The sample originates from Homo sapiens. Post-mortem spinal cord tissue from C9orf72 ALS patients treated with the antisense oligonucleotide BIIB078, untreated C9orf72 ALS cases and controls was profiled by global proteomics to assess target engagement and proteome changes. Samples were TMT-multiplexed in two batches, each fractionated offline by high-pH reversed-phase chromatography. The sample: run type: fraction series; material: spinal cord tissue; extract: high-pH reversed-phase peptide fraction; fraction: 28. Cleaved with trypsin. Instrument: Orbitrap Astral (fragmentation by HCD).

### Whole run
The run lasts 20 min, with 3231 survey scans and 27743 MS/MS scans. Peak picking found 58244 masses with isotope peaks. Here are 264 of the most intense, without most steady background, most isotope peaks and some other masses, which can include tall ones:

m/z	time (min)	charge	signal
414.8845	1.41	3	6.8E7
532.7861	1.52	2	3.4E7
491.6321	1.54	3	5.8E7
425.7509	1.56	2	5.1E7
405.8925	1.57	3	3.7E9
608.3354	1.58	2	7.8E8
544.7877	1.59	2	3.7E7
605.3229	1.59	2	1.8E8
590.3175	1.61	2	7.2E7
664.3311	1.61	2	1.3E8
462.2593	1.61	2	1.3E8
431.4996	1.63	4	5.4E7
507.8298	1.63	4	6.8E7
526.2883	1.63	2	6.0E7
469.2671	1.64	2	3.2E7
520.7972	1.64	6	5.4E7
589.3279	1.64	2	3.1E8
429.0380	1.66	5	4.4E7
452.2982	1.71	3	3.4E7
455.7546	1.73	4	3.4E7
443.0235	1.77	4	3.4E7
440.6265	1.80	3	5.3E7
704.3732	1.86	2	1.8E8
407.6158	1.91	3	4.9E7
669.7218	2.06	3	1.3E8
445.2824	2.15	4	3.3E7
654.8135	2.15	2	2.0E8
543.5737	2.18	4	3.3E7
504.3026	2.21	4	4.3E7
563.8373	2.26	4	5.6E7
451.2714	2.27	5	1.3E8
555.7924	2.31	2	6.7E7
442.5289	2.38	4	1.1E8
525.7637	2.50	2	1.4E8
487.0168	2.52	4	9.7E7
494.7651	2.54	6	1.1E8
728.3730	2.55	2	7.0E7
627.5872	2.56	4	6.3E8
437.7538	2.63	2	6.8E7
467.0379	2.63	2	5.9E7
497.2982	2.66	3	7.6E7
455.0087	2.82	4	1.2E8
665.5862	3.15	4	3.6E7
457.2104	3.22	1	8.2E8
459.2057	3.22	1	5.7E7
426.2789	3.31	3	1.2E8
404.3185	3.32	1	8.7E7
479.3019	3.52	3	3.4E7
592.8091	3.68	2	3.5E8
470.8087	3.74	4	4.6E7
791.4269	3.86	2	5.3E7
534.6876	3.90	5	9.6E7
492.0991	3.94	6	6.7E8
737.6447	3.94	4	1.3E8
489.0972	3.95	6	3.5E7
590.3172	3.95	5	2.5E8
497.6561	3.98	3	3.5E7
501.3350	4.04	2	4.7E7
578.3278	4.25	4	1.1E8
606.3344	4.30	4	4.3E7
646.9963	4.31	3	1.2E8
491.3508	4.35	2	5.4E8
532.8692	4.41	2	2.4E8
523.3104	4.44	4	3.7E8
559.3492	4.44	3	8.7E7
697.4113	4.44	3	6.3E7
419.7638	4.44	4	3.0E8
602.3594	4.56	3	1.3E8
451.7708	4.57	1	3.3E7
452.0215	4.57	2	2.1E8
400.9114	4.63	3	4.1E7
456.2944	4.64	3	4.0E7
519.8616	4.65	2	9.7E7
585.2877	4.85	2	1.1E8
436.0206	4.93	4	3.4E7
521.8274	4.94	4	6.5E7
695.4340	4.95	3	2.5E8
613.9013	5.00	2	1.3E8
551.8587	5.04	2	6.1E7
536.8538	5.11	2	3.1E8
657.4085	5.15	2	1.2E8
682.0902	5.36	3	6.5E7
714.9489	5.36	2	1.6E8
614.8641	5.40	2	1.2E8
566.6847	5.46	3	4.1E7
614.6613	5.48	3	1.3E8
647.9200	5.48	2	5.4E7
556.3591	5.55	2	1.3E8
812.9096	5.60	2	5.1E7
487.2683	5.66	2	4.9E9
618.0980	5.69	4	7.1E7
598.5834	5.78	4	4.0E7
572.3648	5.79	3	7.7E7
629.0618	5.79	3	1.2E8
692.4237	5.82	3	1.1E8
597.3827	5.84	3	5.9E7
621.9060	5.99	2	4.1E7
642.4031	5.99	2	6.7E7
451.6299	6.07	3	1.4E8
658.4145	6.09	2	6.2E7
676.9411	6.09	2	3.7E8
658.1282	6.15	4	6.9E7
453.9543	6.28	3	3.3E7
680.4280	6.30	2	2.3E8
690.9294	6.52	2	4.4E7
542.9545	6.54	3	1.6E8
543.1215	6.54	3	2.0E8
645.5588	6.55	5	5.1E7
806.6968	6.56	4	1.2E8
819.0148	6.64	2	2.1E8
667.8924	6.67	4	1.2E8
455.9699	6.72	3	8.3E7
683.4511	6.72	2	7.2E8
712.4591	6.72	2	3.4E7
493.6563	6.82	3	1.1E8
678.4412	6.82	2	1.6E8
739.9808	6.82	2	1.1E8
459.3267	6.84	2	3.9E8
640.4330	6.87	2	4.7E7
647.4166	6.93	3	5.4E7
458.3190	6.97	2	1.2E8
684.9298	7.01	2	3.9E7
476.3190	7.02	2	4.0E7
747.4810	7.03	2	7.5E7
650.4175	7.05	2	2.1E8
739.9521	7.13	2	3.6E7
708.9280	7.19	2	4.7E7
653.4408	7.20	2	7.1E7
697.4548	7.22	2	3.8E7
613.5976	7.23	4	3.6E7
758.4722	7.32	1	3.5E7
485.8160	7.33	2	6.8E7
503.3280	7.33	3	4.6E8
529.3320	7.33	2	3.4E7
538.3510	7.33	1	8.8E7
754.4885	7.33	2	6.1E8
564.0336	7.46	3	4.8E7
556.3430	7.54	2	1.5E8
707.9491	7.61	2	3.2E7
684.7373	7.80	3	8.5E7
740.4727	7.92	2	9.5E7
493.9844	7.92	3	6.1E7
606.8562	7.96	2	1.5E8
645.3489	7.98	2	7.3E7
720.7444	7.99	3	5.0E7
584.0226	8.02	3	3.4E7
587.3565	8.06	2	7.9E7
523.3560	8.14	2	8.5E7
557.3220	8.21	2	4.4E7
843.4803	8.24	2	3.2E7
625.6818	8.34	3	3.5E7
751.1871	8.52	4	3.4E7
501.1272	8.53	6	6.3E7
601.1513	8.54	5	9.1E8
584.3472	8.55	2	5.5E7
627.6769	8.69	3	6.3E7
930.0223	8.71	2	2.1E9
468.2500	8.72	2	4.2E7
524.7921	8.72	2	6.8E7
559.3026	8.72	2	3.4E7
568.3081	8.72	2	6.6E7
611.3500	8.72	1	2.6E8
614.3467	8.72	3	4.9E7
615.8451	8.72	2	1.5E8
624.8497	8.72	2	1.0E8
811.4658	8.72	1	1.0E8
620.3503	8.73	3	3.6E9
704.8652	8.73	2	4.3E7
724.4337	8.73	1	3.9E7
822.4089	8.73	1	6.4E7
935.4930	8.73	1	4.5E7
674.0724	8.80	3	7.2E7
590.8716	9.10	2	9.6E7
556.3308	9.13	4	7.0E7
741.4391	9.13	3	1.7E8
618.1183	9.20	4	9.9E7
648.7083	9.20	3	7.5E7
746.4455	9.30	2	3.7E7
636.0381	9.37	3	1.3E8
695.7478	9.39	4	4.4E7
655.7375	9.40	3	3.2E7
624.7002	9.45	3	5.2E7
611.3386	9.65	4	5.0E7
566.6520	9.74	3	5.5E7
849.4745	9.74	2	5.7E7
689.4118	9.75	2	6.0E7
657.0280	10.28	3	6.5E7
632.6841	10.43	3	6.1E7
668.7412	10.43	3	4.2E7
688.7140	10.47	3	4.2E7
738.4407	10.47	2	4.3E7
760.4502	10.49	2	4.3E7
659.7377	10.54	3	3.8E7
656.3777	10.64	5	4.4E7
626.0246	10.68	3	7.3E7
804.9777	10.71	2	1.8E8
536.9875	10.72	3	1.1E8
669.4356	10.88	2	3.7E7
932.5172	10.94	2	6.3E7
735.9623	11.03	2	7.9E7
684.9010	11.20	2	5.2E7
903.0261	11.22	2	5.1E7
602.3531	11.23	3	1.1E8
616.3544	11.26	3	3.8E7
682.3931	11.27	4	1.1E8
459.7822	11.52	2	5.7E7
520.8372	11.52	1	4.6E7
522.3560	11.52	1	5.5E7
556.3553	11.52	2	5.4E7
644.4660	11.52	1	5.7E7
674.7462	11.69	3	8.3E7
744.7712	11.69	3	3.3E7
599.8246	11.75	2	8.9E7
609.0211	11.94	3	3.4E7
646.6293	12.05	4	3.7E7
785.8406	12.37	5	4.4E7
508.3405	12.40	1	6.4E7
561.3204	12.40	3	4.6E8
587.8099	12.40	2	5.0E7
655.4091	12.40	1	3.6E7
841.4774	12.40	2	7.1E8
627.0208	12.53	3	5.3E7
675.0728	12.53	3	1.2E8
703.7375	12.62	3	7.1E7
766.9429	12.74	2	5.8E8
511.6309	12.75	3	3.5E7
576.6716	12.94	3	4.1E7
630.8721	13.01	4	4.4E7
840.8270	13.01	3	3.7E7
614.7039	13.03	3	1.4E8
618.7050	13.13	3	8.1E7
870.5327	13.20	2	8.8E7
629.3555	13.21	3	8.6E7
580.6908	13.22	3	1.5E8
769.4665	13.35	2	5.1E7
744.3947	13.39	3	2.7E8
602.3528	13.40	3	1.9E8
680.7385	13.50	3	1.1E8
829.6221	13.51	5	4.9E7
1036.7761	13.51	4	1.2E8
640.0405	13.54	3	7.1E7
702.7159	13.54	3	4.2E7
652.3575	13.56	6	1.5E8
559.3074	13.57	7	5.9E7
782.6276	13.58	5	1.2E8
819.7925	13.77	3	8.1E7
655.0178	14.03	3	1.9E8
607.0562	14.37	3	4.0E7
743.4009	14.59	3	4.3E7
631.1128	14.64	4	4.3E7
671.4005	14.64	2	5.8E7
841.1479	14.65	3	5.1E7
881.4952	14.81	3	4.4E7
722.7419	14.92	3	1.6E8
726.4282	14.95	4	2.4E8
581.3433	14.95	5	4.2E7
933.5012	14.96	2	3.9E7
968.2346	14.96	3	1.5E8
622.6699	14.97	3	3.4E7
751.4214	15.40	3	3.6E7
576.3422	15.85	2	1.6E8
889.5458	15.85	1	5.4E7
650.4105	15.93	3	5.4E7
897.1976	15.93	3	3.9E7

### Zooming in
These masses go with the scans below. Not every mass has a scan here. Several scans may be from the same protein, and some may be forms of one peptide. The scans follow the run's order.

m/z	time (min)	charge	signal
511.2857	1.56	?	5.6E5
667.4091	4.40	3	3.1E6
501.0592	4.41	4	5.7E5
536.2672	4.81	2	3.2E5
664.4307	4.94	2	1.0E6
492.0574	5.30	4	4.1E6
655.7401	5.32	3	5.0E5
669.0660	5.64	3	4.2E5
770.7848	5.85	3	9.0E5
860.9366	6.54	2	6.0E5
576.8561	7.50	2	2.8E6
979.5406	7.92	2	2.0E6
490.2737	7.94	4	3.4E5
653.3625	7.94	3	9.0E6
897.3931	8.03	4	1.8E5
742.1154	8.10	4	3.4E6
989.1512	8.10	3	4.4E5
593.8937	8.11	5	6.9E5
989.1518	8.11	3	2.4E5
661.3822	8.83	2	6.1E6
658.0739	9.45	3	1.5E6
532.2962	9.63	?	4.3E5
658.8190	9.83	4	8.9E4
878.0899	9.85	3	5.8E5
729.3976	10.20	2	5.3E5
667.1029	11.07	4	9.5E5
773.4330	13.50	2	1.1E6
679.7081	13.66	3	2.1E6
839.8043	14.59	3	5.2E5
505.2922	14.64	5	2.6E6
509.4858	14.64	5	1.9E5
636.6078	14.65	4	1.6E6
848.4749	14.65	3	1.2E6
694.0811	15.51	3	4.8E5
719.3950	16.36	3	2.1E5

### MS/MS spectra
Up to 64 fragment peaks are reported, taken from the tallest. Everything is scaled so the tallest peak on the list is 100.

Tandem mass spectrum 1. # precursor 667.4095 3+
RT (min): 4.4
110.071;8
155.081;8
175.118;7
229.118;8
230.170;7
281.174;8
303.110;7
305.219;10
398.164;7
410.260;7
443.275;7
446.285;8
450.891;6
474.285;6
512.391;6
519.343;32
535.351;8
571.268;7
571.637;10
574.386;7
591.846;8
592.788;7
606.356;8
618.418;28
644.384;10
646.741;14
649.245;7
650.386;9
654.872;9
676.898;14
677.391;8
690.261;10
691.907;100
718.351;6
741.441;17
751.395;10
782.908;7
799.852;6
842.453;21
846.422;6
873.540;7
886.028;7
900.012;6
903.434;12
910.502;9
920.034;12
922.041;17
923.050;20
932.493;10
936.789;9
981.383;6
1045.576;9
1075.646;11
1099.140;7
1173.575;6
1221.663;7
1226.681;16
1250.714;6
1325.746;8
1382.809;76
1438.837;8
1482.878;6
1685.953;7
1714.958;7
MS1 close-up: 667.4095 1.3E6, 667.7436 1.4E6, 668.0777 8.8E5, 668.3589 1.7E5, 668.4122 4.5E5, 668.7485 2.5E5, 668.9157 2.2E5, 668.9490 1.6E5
Possible peptides: {"(tmtpro)-TLVPGPPGSSRPVK(tmtpro)": 0.60}
Protein: Peptidyl-prolyl cis-trans isomerase FKBP8 (FKBP8, Q14318), if the peptide is right
What each peak is: y11 at 1382.809, y11++ at 691.907, y12++ +V at 741.441, b2 +(tmtpro)-TL at 519.343, b3 +V at 618.418, b11++ at 677.391, y5-NH3 at 873.540, y9-NH3++ at 606.356

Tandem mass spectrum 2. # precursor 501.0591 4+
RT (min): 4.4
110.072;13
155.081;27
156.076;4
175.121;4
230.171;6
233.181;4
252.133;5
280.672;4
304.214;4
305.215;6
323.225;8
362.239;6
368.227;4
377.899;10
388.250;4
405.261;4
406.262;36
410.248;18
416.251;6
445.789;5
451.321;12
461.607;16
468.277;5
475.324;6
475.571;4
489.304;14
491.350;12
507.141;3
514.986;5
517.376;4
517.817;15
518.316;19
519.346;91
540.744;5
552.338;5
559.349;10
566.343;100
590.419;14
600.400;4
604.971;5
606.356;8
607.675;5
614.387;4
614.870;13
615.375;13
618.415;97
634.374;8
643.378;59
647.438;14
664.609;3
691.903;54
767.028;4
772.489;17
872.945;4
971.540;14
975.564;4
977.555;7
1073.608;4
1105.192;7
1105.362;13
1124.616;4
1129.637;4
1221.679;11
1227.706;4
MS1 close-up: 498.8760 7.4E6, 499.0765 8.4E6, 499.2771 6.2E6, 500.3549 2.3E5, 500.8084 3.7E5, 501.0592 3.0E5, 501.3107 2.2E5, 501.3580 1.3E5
Possible peptides: {"(tmtpro)-TLVPGPPGSSRPVK(tmtpro) isolated at M+1": 0.99}
Protein: Peptidyl-prolyl cis-trans isomerase FKBP8 (FKBP8, Q14318)
What each peak is: y1 +K(tmtpro) at 451.321, y3 +PV at 647.438, y5++ +SR at 445.789, y6++ +S at 489.304, y7++ +G at 517.817, y8++ +P at 566.343, y8+++ at 377.899, y9++ +P at 614.870, y9+++ at 410.248, y10++ +G at 643.378, y11++ +P at 691.903, y11+++ at 461.607, b1 +(tmtpro)-T at 406.262, b2 +L at 519.346, b3 +V at 618.415, b5 +PG at 772.489, y9-NH3++ at 606.356, y10-H2O++ at 634.374, b3-H2O at 600.400, a2 at 491.350, a3 at 590.419, internal PG at 155.081, internal PGP at 252.133, tag ion at 305.215, y7++ isotope at 518.316, y9++ isotope at 615.375

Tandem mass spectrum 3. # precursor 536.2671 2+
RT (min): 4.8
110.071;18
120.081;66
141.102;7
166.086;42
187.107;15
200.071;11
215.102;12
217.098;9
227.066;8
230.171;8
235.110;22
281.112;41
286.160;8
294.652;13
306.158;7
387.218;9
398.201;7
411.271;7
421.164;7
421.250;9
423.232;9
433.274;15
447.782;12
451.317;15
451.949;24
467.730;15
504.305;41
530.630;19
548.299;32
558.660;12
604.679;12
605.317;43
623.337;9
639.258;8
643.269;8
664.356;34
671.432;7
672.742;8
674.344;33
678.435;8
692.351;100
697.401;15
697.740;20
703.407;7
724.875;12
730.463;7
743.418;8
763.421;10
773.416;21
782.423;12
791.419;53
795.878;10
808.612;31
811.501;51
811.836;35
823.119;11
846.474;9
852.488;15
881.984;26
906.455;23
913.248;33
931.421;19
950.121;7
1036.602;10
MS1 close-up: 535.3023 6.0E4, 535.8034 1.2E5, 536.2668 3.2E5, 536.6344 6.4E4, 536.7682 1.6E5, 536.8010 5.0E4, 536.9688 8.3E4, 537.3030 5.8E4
Possible peptides: {"(tmtpro)-QDGSVDF": 0.98}
Protein: Fibrinogen beta chain (FGB, P02675) (or a close relative)
What each peak is: y1 +F at 166.086, y2 +D at 281.112, y6 at 639.258, b1 +(tmtpro)-Q at 433.274, b2 +D at 548.299, b3 +G at 605.317, b4 +S at 692.351, b5 +V at 791.419, b4-H2O at 674.344, b5-H2O at 773.416, a4 at 664.356, a5 at 763.421, immonium F at 120.081

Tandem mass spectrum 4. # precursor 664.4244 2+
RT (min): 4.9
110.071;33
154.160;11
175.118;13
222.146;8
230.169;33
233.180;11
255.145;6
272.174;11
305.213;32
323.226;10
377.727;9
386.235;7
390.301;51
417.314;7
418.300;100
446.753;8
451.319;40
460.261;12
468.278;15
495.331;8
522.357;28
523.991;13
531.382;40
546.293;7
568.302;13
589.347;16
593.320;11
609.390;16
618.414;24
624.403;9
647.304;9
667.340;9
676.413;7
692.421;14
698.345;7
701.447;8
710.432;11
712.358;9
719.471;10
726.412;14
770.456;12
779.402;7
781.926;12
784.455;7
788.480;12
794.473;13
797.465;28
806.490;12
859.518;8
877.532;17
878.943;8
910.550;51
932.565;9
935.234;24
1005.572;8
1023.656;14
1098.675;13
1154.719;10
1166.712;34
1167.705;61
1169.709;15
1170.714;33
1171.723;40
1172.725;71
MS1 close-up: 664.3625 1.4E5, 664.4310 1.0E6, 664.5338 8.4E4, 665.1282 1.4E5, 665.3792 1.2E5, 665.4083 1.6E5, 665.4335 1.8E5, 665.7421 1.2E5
Possible peptides: {"(tmtpro)-LLSTSAK(tmtpro)": 0.99}
Protein: Ubiquitin-conjugating enzyme E2 E1 (UBE2E1, P51965)
What each peak is: y1 +K(tmtpro) at 451.319, y2 +A at 522.357, y3 +S at 609.390, y4 +T at 710.432, y5 +S at 797.465, y6 +L at 910.550, b1 +(tmtpro)-L at 418.300, b2 +L at 531.382, b3 +S at 618.414, b4 +T at 719.471, b5 +S at 806.490, b6 +A at 877.532, y4-H2O at 692.421, b4-H2O at 701.447, b5-H2O at 788.480, b6-H2O at 859.518, a1 at 390.301, tag ion at 305.213

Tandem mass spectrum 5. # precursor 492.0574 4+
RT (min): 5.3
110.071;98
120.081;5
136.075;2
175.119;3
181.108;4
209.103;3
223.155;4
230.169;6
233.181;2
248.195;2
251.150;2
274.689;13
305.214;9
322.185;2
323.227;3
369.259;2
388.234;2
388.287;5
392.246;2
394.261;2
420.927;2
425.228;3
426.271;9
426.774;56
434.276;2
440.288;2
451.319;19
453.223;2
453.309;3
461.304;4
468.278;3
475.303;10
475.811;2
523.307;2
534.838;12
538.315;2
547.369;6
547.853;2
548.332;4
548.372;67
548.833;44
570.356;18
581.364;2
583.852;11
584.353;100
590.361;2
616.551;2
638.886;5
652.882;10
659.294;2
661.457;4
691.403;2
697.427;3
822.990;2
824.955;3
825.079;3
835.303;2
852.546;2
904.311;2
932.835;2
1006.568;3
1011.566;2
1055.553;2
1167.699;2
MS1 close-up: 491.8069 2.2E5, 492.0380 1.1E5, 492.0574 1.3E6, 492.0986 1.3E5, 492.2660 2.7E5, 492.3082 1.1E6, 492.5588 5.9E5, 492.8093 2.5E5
Possible peptides: {"(tmtpro)-K(tmtpro)DPFAHLPK(tmtpro)": 0.99}
Protein: Elongation factor 1-gamma (EEF1G, P26641)
What each peak is: y1 +K(tmtpro) at 451.319, y2 +P at 548.372, y2++ at 274.689, y3 +L at 661.457, b1++ +(tmtpro)-K(tmtpro) at 369.259, b2 +D at 852.546, b2++ at 426.774, b3++ +P at 475.303, b4++ +F at 548.833, b5 +A at 1167.699, b5++ at 584.353, b6++ +H at 652.882, internal AH-CO at 181.108, internal AH at 209.103, internal HL-CO at 223.155, internal HL at 251.150, internal AHL at 322.185, internal PFAH at 453.223, immonium H at 110.071, immonium F at 120.081, tag ion at 305.214

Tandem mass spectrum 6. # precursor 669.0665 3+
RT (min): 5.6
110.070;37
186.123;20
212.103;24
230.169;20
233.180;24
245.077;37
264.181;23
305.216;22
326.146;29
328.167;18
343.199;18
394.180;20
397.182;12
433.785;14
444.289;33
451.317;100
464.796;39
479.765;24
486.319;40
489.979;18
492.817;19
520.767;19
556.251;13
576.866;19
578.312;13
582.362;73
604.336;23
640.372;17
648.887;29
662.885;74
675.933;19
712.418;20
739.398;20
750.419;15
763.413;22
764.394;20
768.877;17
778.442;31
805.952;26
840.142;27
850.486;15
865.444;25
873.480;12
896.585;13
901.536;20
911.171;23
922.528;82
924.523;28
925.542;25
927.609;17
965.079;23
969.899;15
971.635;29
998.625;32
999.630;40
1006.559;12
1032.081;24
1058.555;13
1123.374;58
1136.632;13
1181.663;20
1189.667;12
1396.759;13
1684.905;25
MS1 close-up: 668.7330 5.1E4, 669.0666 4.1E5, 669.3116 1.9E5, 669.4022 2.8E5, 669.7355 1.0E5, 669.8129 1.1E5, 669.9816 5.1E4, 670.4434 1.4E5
Possible peptides: {"(tmtpro)-RPGSLLAPNNVMK(tmtpro)": 0.90}
Protein: Anoctamin-8 (ANO8, Q9HCE9)
What each peak is: y1 +K(tmtpro) at 451.317, y2 +M at 582.362, y6 at 1006.559, b6++ at 464.796, b7 +A at 999.630, b10++ +PNN at 662.885, b11++ +V at 712.418, y4-NH3 at 778.442, b4-NH3++ at 343.199, a7 at 971.635, internal PNN at 326.146, internal APNN at 397.182, internal PNNVM at 556.251, tag ion at 305.216

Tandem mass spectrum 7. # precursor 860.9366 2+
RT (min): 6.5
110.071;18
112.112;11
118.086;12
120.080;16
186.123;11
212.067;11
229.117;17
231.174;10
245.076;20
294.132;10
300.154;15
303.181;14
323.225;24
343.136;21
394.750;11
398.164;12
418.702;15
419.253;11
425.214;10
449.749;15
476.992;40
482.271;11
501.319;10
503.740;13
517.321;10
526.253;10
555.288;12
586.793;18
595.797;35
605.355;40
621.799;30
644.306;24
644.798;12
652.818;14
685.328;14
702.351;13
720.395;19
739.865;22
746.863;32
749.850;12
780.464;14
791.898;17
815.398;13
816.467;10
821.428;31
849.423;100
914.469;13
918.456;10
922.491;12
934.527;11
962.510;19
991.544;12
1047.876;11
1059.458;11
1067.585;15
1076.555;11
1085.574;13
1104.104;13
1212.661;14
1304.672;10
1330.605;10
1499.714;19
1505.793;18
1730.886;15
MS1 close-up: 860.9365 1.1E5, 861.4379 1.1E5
Possible peptides: {"(tmtpro)-NSVDELNNNVEAV": 0.99}
Protein: Fibrinogen beta chain (FGB, P02675)
What each peak is: y1 +V at 118.086, b1 +(tmtpro)-N at 419.253, b3 +SV at 605.355, b4 +D at 720.395, b5 +E at 849.423, b6 +L at 962.510, b7 +N at 1076.555, y3-H2O at 300.154, a5 at 821.428, internal NNN at 343.136

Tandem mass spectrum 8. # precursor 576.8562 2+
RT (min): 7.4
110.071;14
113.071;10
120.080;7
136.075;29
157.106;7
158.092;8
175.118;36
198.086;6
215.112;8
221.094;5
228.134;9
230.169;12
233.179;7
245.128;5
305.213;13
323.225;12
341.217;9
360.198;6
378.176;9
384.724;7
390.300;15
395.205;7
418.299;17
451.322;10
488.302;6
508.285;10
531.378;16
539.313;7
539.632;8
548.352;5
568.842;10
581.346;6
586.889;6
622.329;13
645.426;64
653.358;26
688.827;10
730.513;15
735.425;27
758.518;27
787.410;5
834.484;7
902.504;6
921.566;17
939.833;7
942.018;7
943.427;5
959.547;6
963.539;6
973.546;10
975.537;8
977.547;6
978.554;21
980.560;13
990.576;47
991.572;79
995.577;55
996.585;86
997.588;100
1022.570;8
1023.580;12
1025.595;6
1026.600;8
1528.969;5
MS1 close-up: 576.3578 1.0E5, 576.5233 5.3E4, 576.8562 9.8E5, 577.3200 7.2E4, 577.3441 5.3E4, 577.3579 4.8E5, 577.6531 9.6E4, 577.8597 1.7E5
Possible peptides: {"(tmtpro)-LLNIYGR": 0.99}
Protein: Unconventional myosin-Id (MYO1D, O94832)
What each peak is: y1 +R at 175.118, y3 +YG at 395.205, y4 +I at 508.285, y5 +N at 622.329, y6 +L at 735.425, b1 +(tmtpro)-L at 418.299, b2 +L at 531.378, b3 +N at 645.426, b4 +I at 758.518, b5 +Y at 921.566, y1-H2O at 157.106, y1-NH3 at 158.092, y2-NH3 at 215.112, y3-NH3 at 378.176, a1 at 390.300, a4 at 730.513, internal LNI at 341.217, immonium Y at 136.075, tag ion at 305.213

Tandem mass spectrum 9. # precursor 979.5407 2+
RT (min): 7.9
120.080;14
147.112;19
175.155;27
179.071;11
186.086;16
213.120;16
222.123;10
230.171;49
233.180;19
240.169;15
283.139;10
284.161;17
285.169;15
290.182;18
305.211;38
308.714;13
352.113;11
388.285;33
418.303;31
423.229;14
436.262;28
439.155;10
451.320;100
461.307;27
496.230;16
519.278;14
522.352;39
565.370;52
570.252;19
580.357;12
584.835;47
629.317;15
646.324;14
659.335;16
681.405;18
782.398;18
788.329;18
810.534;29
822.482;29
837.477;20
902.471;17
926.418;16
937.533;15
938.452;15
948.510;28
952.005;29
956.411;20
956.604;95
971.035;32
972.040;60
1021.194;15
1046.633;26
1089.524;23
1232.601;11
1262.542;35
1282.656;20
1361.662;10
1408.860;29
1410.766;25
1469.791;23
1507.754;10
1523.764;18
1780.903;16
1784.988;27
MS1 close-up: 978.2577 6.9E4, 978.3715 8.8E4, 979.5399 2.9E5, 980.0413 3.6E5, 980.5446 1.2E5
Possible peptides: {"(tmtpro)-IFGQSGAGNNWAK(tmtpro)": 0.99}
Protein: Tubulin beta-3 chain (TUBB3, Q13509)
What each peak is: y1 +K(tmtpro) at 451.320, y2 +A at 522.352, y4 +NW at 822.482, b1 +(tmtpro)-I at 418.303, b2 +F at 565.370, b5 +GQS at 837.477, b12 at 1507.754, y12-NH3 at 1523.764, b7-NH3 at 948.510, precursor-NH3++ at 971.035, internal GAG at 186.086, immonium F at 120.080

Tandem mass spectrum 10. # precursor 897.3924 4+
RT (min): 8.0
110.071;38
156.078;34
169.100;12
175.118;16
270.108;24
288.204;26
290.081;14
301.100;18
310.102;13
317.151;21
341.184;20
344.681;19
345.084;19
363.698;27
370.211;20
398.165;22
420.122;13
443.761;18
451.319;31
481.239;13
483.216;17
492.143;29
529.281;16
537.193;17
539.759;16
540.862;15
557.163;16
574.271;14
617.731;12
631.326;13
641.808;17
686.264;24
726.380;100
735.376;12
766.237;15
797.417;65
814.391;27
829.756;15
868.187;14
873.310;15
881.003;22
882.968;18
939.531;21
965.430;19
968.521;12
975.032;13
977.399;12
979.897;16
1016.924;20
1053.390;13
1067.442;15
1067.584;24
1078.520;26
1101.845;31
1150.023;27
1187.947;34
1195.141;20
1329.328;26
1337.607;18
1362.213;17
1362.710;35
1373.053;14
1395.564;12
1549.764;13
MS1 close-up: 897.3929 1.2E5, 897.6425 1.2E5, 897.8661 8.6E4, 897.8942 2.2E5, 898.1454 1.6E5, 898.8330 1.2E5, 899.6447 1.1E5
Possible peptides: {"(tmtpro)-GQC(cam)EEGLC(cam)VC(cam)EEGYQGPDC(cam)SAVAPPEDLR": 0.90}
Protein: Tenascin-R (TNR, Q92752)
What each peak is: y1 +R at 175.118, y2 +L at 288.204, y6 at 726.380, y6++ at 363.698, y7 +A at 797.417, b6 at 965.430, b7 +L at 1078.520, b9 +C(cam)V at 1337.607, internal GPD at 270.108, internal QGPD at 398.165

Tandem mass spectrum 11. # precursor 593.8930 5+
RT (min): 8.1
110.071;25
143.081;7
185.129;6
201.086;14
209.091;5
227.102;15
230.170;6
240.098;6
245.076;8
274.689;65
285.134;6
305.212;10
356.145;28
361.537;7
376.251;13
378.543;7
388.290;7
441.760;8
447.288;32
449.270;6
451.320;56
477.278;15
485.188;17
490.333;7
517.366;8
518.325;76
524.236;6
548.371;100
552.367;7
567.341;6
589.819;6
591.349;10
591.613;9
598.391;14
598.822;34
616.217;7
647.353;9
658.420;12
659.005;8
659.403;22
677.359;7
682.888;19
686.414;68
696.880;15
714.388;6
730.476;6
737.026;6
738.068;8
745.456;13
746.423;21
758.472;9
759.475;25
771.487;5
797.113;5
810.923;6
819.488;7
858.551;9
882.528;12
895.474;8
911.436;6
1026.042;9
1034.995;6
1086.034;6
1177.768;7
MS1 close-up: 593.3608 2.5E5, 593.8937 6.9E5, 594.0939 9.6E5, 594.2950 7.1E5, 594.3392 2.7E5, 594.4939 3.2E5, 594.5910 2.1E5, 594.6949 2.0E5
Possible peptides: {"(tmtpro)-AAAPAPEEEMDEC(cam)EQALAAEPK(tmtpro)": 0.90}
Protein: Elongation factor 1-gamma (EEF1G, P26641)
What each peak is: y1 +K(tmtpro) at 451.320, y2 +P at 548.371, y2++ at 274.689, y5 +AAE at 819.488, b1 +(tmtpro)-A at 376.251, b2 +A at 447.288, b3 +A at 518.325, b5 +PA at 686.414, y3-H2O at 659.403, a3 at 490.333, a5 at 658.420, internal AA at 143.081, internal AL at 185.129, internal AE at 201.086, internal PE-H2O at 209.091, internal PE at 227.102, internal DE at 245.076, internal PEE at 356.145, internal PEEE at 485.188, internal PAPEE at 524.236, tag ion at 305.212

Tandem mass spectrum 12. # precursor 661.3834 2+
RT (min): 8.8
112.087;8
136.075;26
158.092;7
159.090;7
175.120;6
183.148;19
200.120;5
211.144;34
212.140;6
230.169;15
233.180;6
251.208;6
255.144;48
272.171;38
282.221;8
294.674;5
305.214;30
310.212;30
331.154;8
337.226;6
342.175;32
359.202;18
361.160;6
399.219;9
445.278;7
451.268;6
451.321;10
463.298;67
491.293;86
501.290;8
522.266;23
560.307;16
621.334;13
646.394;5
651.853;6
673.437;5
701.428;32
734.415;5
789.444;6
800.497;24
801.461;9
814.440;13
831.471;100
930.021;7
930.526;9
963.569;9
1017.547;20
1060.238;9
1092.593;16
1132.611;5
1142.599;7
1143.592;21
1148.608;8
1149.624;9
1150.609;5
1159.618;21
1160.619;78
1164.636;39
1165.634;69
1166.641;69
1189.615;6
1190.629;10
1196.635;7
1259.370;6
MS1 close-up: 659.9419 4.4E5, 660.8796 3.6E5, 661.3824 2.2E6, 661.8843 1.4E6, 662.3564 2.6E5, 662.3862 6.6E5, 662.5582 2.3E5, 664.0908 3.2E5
Possible peptides: {"(tmtpro)-WPIVYSPR": 0.99}
Protein: Histone deacetylase 11 (HDAC11, Q96DB2)
What each peak is: y1 +R at 175.120, y2 +P at 272.171, y3 +S at 359.202, y4 +Y at 522.266, y5 +V at 621.334, y6 +I at 734.415, y7 +P at 831.471, b1 +(tmtpro)-W at 491.293, b3 +PI at 701.428, b4 +V at 800.497, b5 +Y at 963.569, y1-NH3 at 158.092, y2-NH3 at 255.144, y3-NH3 at 342.175, y7-NH3 at 814.440, a1 at 463.298, a3 at 673.437, internal PI-CO at 183.148, internal PI at 211.144, internal PIV at 310.212, internal PIVYS at 560.307, immonium R-NH3 at 112.087, immonium Y at 136.075, immonium W at 159.090, tag ion at 305.214

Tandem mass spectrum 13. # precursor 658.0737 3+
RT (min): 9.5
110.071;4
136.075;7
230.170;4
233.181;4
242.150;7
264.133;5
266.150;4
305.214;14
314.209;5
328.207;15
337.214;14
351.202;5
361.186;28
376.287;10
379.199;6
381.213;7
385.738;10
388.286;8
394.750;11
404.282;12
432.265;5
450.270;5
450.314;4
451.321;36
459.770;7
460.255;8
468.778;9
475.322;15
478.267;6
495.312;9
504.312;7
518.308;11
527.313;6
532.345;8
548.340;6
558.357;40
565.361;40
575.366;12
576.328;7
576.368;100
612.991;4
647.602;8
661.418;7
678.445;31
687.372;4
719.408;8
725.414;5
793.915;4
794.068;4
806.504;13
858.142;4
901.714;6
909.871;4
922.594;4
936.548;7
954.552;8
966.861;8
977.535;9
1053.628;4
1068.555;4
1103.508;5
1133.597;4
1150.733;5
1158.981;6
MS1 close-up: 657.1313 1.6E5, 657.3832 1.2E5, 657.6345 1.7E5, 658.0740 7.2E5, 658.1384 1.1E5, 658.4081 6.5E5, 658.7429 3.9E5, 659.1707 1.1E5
Possible peptides: {"(tmtpro)-VATPPPSVLQLNK(tmtpro)": 0.99}
Protein: Tensin-3 (TNS3, Q68CZ2)
What each peak is: y1 +K(tmtpro) at 451.321, y2 +N at 565.361, y3 +L at 678.445, y4 +Q at 806.504, b1 +(tmtpro)-V at 404.282, b2 +A at 475.322, b3 +T at 576.368, b7 at 954.552, b8 +V at 1053.628, y2-NH3 at 548.340, y3-NH3 at 661.418, b3-H2O at 558.357, b7-H2O at 936.548, a1 at 376.287, internal LQ at 242.150, internal PPPS at 379.199, internal PPSV at 381.213, internal PPPSV at 478.267, tag ion at 305.214

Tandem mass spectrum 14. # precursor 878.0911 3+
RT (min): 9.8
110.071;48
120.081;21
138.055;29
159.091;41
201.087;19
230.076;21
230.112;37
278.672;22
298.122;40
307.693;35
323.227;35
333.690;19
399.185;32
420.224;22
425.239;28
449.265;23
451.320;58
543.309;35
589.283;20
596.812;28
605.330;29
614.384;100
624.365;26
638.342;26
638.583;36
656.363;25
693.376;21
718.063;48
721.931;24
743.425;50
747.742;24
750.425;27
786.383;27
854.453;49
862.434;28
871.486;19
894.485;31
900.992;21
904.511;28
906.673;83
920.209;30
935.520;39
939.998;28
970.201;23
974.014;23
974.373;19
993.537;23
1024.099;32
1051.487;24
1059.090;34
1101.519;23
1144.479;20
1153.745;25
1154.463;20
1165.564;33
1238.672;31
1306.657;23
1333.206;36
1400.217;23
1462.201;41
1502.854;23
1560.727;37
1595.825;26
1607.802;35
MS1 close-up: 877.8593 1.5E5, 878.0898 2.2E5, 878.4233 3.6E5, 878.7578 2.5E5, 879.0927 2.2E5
Possible peptides: {"TATSLDLEWDNSEAEVQEYK(tmtpro)": 0.90}
Protein: Tenascin-R (TNR, Q92752)
What each peak is: y1 +K(tmtpro) at 451.320, y2 +Y at 614.384, y2++ at 307.693, y3 +E at 743.425, y4 +Q at 871.486, b6 at 589.283, y4-NH3 at 854.453, immonium W at 159.091

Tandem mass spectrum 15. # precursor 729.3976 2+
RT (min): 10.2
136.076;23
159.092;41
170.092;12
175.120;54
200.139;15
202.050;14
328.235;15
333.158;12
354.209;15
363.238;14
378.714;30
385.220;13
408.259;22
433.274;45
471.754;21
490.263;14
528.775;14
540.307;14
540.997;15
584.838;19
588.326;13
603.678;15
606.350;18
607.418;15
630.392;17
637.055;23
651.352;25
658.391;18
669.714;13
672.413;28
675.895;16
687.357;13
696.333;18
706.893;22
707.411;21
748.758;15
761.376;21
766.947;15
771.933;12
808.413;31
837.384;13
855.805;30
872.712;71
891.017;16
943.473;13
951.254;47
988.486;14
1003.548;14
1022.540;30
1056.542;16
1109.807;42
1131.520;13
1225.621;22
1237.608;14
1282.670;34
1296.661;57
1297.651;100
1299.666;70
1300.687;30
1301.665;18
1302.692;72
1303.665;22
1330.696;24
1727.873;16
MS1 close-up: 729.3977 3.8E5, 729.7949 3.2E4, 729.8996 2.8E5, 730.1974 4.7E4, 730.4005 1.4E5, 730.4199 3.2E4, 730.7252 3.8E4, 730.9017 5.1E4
Possible peptides: {"(tmtpro)-MTLGYWNIR": 0.90}
Protein: Glutathione S-transferase Mu 2 (GSTM2, P28161)
What each peak is: y1 +R at 175.120, y4 +WNI at 588.326, y6 +GY at 808.413, y8 +TL at 1022.540, b4 at 707.411, y3-NH3 at 385.220, a1 at 408.259, immonium Y at 136.076, immonium W at 159.092

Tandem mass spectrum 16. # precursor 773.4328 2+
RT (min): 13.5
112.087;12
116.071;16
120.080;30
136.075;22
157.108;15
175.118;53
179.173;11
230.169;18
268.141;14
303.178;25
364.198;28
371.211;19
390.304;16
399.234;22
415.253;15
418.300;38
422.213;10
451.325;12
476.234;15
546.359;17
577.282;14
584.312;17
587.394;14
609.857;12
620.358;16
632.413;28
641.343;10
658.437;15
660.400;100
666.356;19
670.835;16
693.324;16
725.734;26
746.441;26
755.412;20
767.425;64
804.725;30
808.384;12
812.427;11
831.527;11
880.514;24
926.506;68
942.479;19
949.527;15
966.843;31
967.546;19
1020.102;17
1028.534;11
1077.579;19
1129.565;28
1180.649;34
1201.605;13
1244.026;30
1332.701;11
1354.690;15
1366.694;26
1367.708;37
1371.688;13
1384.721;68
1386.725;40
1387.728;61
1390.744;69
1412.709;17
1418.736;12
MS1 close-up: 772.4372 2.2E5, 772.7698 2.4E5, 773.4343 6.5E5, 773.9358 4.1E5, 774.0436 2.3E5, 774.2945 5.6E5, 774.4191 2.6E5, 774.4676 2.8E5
Possible peptides: {"(tmtpro)-LSDFISYLQR": 0.99}
Protein: Protein disulfide-isomerase A3 (PDIA3, P30101)
What each peak is: y1 +R at 175.118, y2 +Q at 303.178, y5 +SYL at 666.356, y7 +FI at 926.506, b1 +(tmtpro)-L at 418.300, b3 +SD at 620.358, b4 +F at 767.425, b5 +I at 880.514, b6 +S at 967.546, y1-H2O at 157.108, y3-NH3 at 399.234, b6-H2O at 949.527, a1 at 390.304, immonium R-NH3 at 112.087, immonium F at 120.080, immonium Y at 136.075

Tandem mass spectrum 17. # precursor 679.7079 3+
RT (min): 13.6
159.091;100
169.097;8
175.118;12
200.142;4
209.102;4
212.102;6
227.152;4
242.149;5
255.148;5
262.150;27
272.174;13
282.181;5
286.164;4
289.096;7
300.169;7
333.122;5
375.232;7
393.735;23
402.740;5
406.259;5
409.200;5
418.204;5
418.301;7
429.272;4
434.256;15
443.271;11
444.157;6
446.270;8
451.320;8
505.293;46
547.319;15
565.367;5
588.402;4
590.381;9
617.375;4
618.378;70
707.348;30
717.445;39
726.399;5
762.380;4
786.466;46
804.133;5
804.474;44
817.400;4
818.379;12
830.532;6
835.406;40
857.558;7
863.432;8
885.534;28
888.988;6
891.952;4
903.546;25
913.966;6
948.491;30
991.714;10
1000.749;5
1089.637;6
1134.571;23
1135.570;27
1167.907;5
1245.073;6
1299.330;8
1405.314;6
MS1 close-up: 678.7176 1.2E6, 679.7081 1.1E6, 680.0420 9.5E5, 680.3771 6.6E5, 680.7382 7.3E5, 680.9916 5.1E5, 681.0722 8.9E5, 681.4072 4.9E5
Possible peptides: {"(tmtpro)-EALVSVWLQC(cam)TAISR": 0.99}
Protein: Carboxypeptidase E (CPE, P16870)
What each peak is: y1 +R at 175.118, y2 +S at 262.150, y3 +I at 375.232, y4 +A at 446.270, y5 +T at 547.319, y6 +C(cam) at 707.348, y7 +Q at 835.406, y7++ at 418.204, y8 +L at 948.491, y9 +W at 1134.571, b1 +(tmtpro)-E at 434.256, b2 +A at 505.293, b3 +L at 618.378, b4 +V at 717.445, b5 +S at 804.474, b6 +V at 903.546, y7-H2O at 817.400, y7-NH3 at 818.379, y7-H2O++ at 409.200, b5-H2O at 786.466, b6-H2O at 885.534, a1 at 406.259, a3 at 590.381, internal LQ at 242.149, internal WL-CO at 272.174, internal QC(cam) at 289.096, internal WL at 300.169, internal C(cam)TA at 333.122, immonium W at 159.091, y9 isotope at 1135.570

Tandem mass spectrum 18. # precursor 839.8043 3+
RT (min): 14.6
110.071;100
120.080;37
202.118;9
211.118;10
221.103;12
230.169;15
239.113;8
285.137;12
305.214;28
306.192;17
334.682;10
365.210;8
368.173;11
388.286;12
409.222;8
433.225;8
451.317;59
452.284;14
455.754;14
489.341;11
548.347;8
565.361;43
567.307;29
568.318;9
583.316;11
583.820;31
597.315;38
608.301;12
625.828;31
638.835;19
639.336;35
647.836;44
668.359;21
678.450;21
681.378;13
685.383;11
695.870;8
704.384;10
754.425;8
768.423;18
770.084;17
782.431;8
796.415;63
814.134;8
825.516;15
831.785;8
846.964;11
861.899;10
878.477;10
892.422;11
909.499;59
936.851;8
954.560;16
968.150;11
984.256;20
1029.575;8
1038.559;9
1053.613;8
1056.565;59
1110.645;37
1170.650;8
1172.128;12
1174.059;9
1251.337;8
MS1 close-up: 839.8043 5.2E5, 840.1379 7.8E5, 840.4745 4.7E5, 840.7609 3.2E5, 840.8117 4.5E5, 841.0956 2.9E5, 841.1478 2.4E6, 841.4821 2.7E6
Possible peptides: {"(tmtpro)-FDTQLFHTIGVEFLNK(tmtpro)": 0.99}
Protein: Ras-related protein Rab-9A (RAB9A, P51151)
What each peak is: y1 +K(tmtpro) at 451.317, y2 +N at 565.361, y3 +L at 678.450, y4 +F at 825.516, y5 +E at 954.560, y6 +V at 1053.613, y7 +G at 1110.645, b1 +(tmtpro)-F at 452.284, b2 +D at 567.307, b3 +T at 668.359, b4 +Q at 796.415, b5 +L at 909.499, b6 +F at 1056.565, b7++ +H at 597.315, b8++ +T at 647.836, b9++ +I at 704.384, b11++ +GV at 782.431, b12++ +E at 846.964, y2-NH3 at 548.347, b6-H2O at 1038.559, b8-H2O++ at 638.835, b8-NH3++ at 639.336, b9-NH3++ at 695.870, a4 at 768.423, internal HT-CO at 211.118, internal HT-H2O at 221.103, internal HT at 239.113, internal FH at 285.137, internal HTIG at 409.222, immonium H at 110.071, immonium F at 120.080, tag ion at 305.214

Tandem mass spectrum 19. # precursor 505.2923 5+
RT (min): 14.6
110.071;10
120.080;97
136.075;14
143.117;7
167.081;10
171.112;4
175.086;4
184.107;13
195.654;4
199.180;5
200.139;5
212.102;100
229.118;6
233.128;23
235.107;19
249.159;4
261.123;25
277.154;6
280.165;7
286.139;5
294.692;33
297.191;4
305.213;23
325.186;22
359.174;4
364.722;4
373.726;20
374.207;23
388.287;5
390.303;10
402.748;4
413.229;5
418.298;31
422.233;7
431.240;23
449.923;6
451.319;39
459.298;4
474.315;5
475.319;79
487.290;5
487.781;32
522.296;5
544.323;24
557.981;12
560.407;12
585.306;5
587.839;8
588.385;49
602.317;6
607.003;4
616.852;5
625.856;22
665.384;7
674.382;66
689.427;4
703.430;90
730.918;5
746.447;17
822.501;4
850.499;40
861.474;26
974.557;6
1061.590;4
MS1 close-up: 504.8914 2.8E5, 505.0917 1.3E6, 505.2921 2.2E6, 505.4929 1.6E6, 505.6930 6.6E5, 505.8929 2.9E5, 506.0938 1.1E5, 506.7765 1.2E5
Possible peptides: {"(tmtpro)-LGLDFPNLPYLIDGTHK(tmtpro) isolated at M+1": 0.99}
Protein: Glutathione S-transferase Mu 2 (GSTM2, P28161)
What each peak is: y1 +K(tmtpro) at 451.319, y2++ +H at 294.692, y3 +T at 689.427, y4 +G at 746.447, y4++ at 373.726, y5 +D at 861.474, y5++ at 431.240, y6 +I at 974.557, y6++ at 487.781, y7++ +L at 544.323, y8++ +Y at 625.856, y9++ +P at 674.382, y9+++ at 449.923, y10++ +L at 730.918, y12+++ +PN at 557.981, y13+++ +F at 607.003, b1 +(tmtpro)-L at 418.298, b2 +G at 475.319, b4 +LD at 703.430, b5 +F at 850.499, b7 +PN at 1061.590, y4-H2O++ at 364.722, y5-H2O++ at 422.233, y8-H2O++ at 616.852, a1 at 390.303, a3 at 560.407, a5 at 822.501, internal GL-CO at 143.117, internal GL at 171.112, internal PN-CO at 184.107, internal PN at 212.102, internal LD at 229.118, internal PY-CO at 233.128, internal YL-CO at 249.159, internal PY at 261.123, internal YL at 277.154, internal GLD at 286.139, internal PNL at 325.186, internal FPN at 359.174, internal LPY at 374.207, internal LPYL at 487.290, internal PNLPY at 585.306, internal PYLID at 602.317, immonium H at 110.071, immonium F at 120.080, immonium Y at 136.075, tag ion at 305.213

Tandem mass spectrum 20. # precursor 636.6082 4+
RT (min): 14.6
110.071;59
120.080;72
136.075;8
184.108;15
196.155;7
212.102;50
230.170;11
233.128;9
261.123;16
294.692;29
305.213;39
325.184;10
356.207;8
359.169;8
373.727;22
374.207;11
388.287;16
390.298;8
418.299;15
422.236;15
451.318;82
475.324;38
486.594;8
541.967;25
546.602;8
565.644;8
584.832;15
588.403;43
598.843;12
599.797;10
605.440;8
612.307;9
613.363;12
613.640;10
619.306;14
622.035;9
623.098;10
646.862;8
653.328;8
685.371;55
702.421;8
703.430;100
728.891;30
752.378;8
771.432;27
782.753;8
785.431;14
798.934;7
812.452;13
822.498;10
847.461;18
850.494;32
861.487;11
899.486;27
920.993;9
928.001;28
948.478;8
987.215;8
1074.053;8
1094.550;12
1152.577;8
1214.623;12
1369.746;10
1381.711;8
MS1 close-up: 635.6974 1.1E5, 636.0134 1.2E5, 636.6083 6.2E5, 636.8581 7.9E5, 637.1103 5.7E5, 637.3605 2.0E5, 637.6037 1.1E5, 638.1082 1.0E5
Possible peptides: {"(tmtpro)-LGLDFPNLPYLIDGTHK(tmtpro) and a sodium ion in place of a proton (+21.982 Da), position not fixed by the fragments": 0.90}
Protein: Glutathione S-transferase Mu 2 (GSTM2, P28161)
What each peak is: y1 +K(tmtpro) at 451.318, y2++ +H at 294.692, y4++ +GT at 373.727, y9 at 1369.746, y9++ at 685.371, y11++ +NL at 798.934, y12++ +P at 847.461, y13++ +F at 920.993, b1 +(tmtpro)-L at 418.299, b2 +G at 475.324, b3 +L at 588.403, b4 +D at 703.430, b5 +F at 850.494, a1 at 390.298, a5 at 822.498, internal PN-CO at 184.108, internal PN at 212.102, internal PY-CO at 233.128, internal PY at 261.123, internal PNL at 325.184, internal FPN at 359.169, internal LPY at 374.207, internal PNLP at 422.236, immonium H at 110.071, immonium F at 120.080, immonium Y at 136.075, tag ion at 305.213

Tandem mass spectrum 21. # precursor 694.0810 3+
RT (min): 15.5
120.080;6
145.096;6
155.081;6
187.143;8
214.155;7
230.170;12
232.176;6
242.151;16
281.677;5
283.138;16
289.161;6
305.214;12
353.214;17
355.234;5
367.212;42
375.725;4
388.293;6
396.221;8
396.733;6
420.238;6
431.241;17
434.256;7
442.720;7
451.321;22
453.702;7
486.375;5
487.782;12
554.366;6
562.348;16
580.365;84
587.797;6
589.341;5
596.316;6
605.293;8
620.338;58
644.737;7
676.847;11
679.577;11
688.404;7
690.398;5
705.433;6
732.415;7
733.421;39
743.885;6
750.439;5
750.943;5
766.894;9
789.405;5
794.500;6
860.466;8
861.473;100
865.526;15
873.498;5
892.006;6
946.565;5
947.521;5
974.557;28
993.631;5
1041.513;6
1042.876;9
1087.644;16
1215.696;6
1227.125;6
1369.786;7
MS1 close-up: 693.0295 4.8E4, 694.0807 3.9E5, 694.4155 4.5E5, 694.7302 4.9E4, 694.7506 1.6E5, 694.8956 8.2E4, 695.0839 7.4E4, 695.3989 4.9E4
Possible peptides: {"(tmtpro)-EWIQIIQATIEK(tmtpro)": 0.99}
Protein: FYVE, RhoGEF and PH domain-containing protein 3 (FGD3, Q5JSP0)
What each peak is: y1 +K(tmtpro) at 451.321, y2 +E at 580.365, y4 +TI at 794.500, y5 +A at 865.526, b1 +(tmtpro)-E at 434.256, b2 +W at 620.338, b3 +I at 733.421, b4 +Q at 861.473, b5 +I at 974.557, b6 +I at 1087.644, b7 +Q at 1215.696, y2-H2O at 562.348, y2-H2O++ at 281.677, b9-H2O at 1369.786, a3 at 705.433, a5 at 946.565, precursor-NH3+++ at 688.404, internal IQ-CO at 214.155, internal IQ at 242.151, internal IQI at 355.234, tag ion at 305.214

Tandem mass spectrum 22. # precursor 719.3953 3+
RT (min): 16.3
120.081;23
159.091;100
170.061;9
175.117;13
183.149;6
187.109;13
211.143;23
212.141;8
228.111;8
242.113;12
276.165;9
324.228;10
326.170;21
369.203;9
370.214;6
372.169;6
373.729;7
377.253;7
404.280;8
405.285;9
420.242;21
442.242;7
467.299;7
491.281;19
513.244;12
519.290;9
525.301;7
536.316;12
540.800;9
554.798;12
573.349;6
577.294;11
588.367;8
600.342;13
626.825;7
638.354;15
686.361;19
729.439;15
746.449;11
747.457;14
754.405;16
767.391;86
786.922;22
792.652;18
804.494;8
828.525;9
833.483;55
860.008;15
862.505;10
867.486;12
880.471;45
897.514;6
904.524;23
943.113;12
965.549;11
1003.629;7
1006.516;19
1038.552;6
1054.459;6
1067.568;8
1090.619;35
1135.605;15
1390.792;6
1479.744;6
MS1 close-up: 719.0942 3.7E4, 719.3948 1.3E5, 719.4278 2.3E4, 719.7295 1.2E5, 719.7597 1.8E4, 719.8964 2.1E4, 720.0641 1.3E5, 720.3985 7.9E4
Possible peptides: {"(tmtpro)-DAFELWSVASPLIFTR": 0.99}
Protein: Neutrophil collagenase (MMP8, P22894)
What each peak is: y1 +R at 175.117, y2 +T at 276.165, y4 +IF at 536.316, y6 +PL at 746.449, y6++ at 373.729, y7 +S at 833.483, y8 +A at 904.524, y10 +SV at 1090.619, b1 +(tmtpro)-D at 420.242, b2 +A at 491.281, b3 +F at 638.354, b4 +E at 767.391, b5 +L at 880.471, y4-NH3 at 519.290, y6-NH3 at 729.439, internal PL-CO at 183.149, internal PL at 211.143, internal PLI at 324.228, immonium F at 120.081, immonium W at 159.091

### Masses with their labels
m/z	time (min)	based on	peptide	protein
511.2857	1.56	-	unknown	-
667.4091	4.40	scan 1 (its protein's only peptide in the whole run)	(tmtpro)-TLVPGPPGSSRPVK(tmtpro) (uncertain)	FKBP8, if the peptide is right (rests on one peptide)
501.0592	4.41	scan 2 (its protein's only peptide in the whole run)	(tmtpro)-TLVPGPPGSSRPVK(tmtpro) isolated at M+1	FKBP8 (rests on one peptide)
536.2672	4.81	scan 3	(tmtpro)-QDGSVDF	FGB (or a close relative)
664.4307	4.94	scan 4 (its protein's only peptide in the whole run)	(tmtpro)-LLSTSAK(tmtpro)	UBE2E1 (rests on one peptide)
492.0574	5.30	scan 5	(tmtpro)-K(tmtpro)DPFAHLPK(tmtpro)	EEF1G
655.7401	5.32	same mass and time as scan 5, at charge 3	(tmtpro)-K(tmtpro)DPFAHLPK(tmtpro)	EEF1G
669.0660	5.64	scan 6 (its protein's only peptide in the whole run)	(tmtpro)-RPGSLLAPNNVMK(tmtpro)	ANO8 (rests on one peptide)
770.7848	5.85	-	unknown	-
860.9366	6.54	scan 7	(tmtpro)-NSVDELNNNVEAV	FGB
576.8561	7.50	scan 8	(tmtpro)-LLNIYGR	MYO1D
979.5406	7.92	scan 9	(tmtpro)-IFGQSGAGNNWAK(tmtpro)	TUBB3
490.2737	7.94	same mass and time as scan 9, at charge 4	(tmtpro)-IFGQSGAGNNWAK(tmtpro)	TUBB3
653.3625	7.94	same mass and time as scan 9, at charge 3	(tmtpro)-IFGQSGAGNNWAK(tmtpro)	TUBB3
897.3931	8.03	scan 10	(tmtpro)-GQC(cam)EEGLC(cam)VC(cam)EEGYQGPDC(cam)SAVAPPEDLR	TNR
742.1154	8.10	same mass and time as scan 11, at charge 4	(tmtpro)-AAAPAPEEEMDEC(cam)EQALAAEPK(tmtpro)	EEF1G
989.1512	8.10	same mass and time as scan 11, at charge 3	(tmtpro)-AAAPAPEEEMDEC(cam)EQALAAEPK(tmtpro)	EEF1G
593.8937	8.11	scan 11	(tmtpro)-AAAPAPEEEMDEC(cam)EQALAAEPK(tmtpro)	EEF1G
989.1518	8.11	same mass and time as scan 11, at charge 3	(tmtpro)-AAAPAPEEEMDEC(cam)EQALAAEPK(tmtpro)	EEF1G
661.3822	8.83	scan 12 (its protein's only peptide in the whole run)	(tmtpro)-WPIVYSPR	HDAC11 (rests on one peptide)
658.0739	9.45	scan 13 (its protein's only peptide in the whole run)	(tmtpro)-VATPPPSVLQLNK(tmtpro)	TNS3 (rests on one peptide)
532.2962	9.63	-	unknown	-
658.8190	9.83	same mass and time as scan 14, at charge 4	TATSLDLEWDNSEAEVQEYK(tmtpro)	TNR
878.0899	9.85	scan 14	TATSLDLEWDNSEAEVQEYK(tmtpro)	TNR
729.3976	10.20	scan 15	(tmtpro)-MTLGYWNIR	GSTM2
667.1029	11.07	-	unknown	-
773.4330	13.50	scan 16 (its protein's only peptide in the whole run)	(tmtpro)-LSDFISYLQR	PDIA3 (rests on one peptide)
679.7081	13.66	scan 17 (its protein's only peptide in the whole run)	(tmtpro)-EALVSVWLQC(cam)TAISR	CPE (rests on one peptide)
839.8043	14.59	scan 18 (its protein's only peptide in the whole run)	(tmtpro)-FDTQLFHTIGVEFLNK(tmtpro)	RAB9A (rests on one peptide)
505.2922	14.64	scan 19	(tmtpro)-LGLDFPNLPYLIDGTHK(tmtpro) isolated at M+1	GSTM2
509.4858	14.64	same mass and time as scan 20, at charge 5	(tmtpro)-LGLDFPNLPYLIDGTHK(tmtpro) and a sodium ion in place of a proton (+21.982 Da), position not fixed by the fragments	GSTM2
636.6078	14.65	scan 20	(tmtpro)-LGLDFPNLPYLIDGTHK(tmtpro) plus a sodium ion in place of a proton (+21.982 Da), site not determined	GSTM2
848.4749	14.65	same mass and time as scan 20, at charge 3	(tmtpro)-LGLDFPNLPYLIDGTHK(tmtpro) with a sodium ion in place of a proton (+21.982 Da); the site is not settled	GSTM2
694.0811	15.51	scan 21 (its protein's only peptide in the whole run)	(tmtpro)-EWIQIIQATIEK(tmtpro)	FGD3 (rests on one peptide)
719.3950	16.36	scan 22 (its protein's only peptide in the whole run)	(tmtpro)-DAFELWSVASPLIFTR	MMP8 (rests on one peptide)

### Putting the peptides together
- Scans 3 and 7: 2 peptides of Fibrinogen beta chain (FGB, P02675). These scans cover residues 125-137 and 286-292 of its 491 residues. 1 of the peptides could also come from a close relative.
- Scans 5 and 11: 2 peptides of Elongation factor 1-gamma (EEF1G, P26641). These scans cover residues 254-275 and 277-285 of its 437 residues.
- Scans 10 and 14: 2 peptides of Tenascin-R (TNR, Q92752). These scans cover residues 305-333 and 606-625 of its 1358 residues.
- Scans 15, 19 and 20: 2 peptides of Glutathione S-transferase Mu 2 (GSTM2, P28161). These scans cover residues 3-11 and 53-69 of its 218 residues.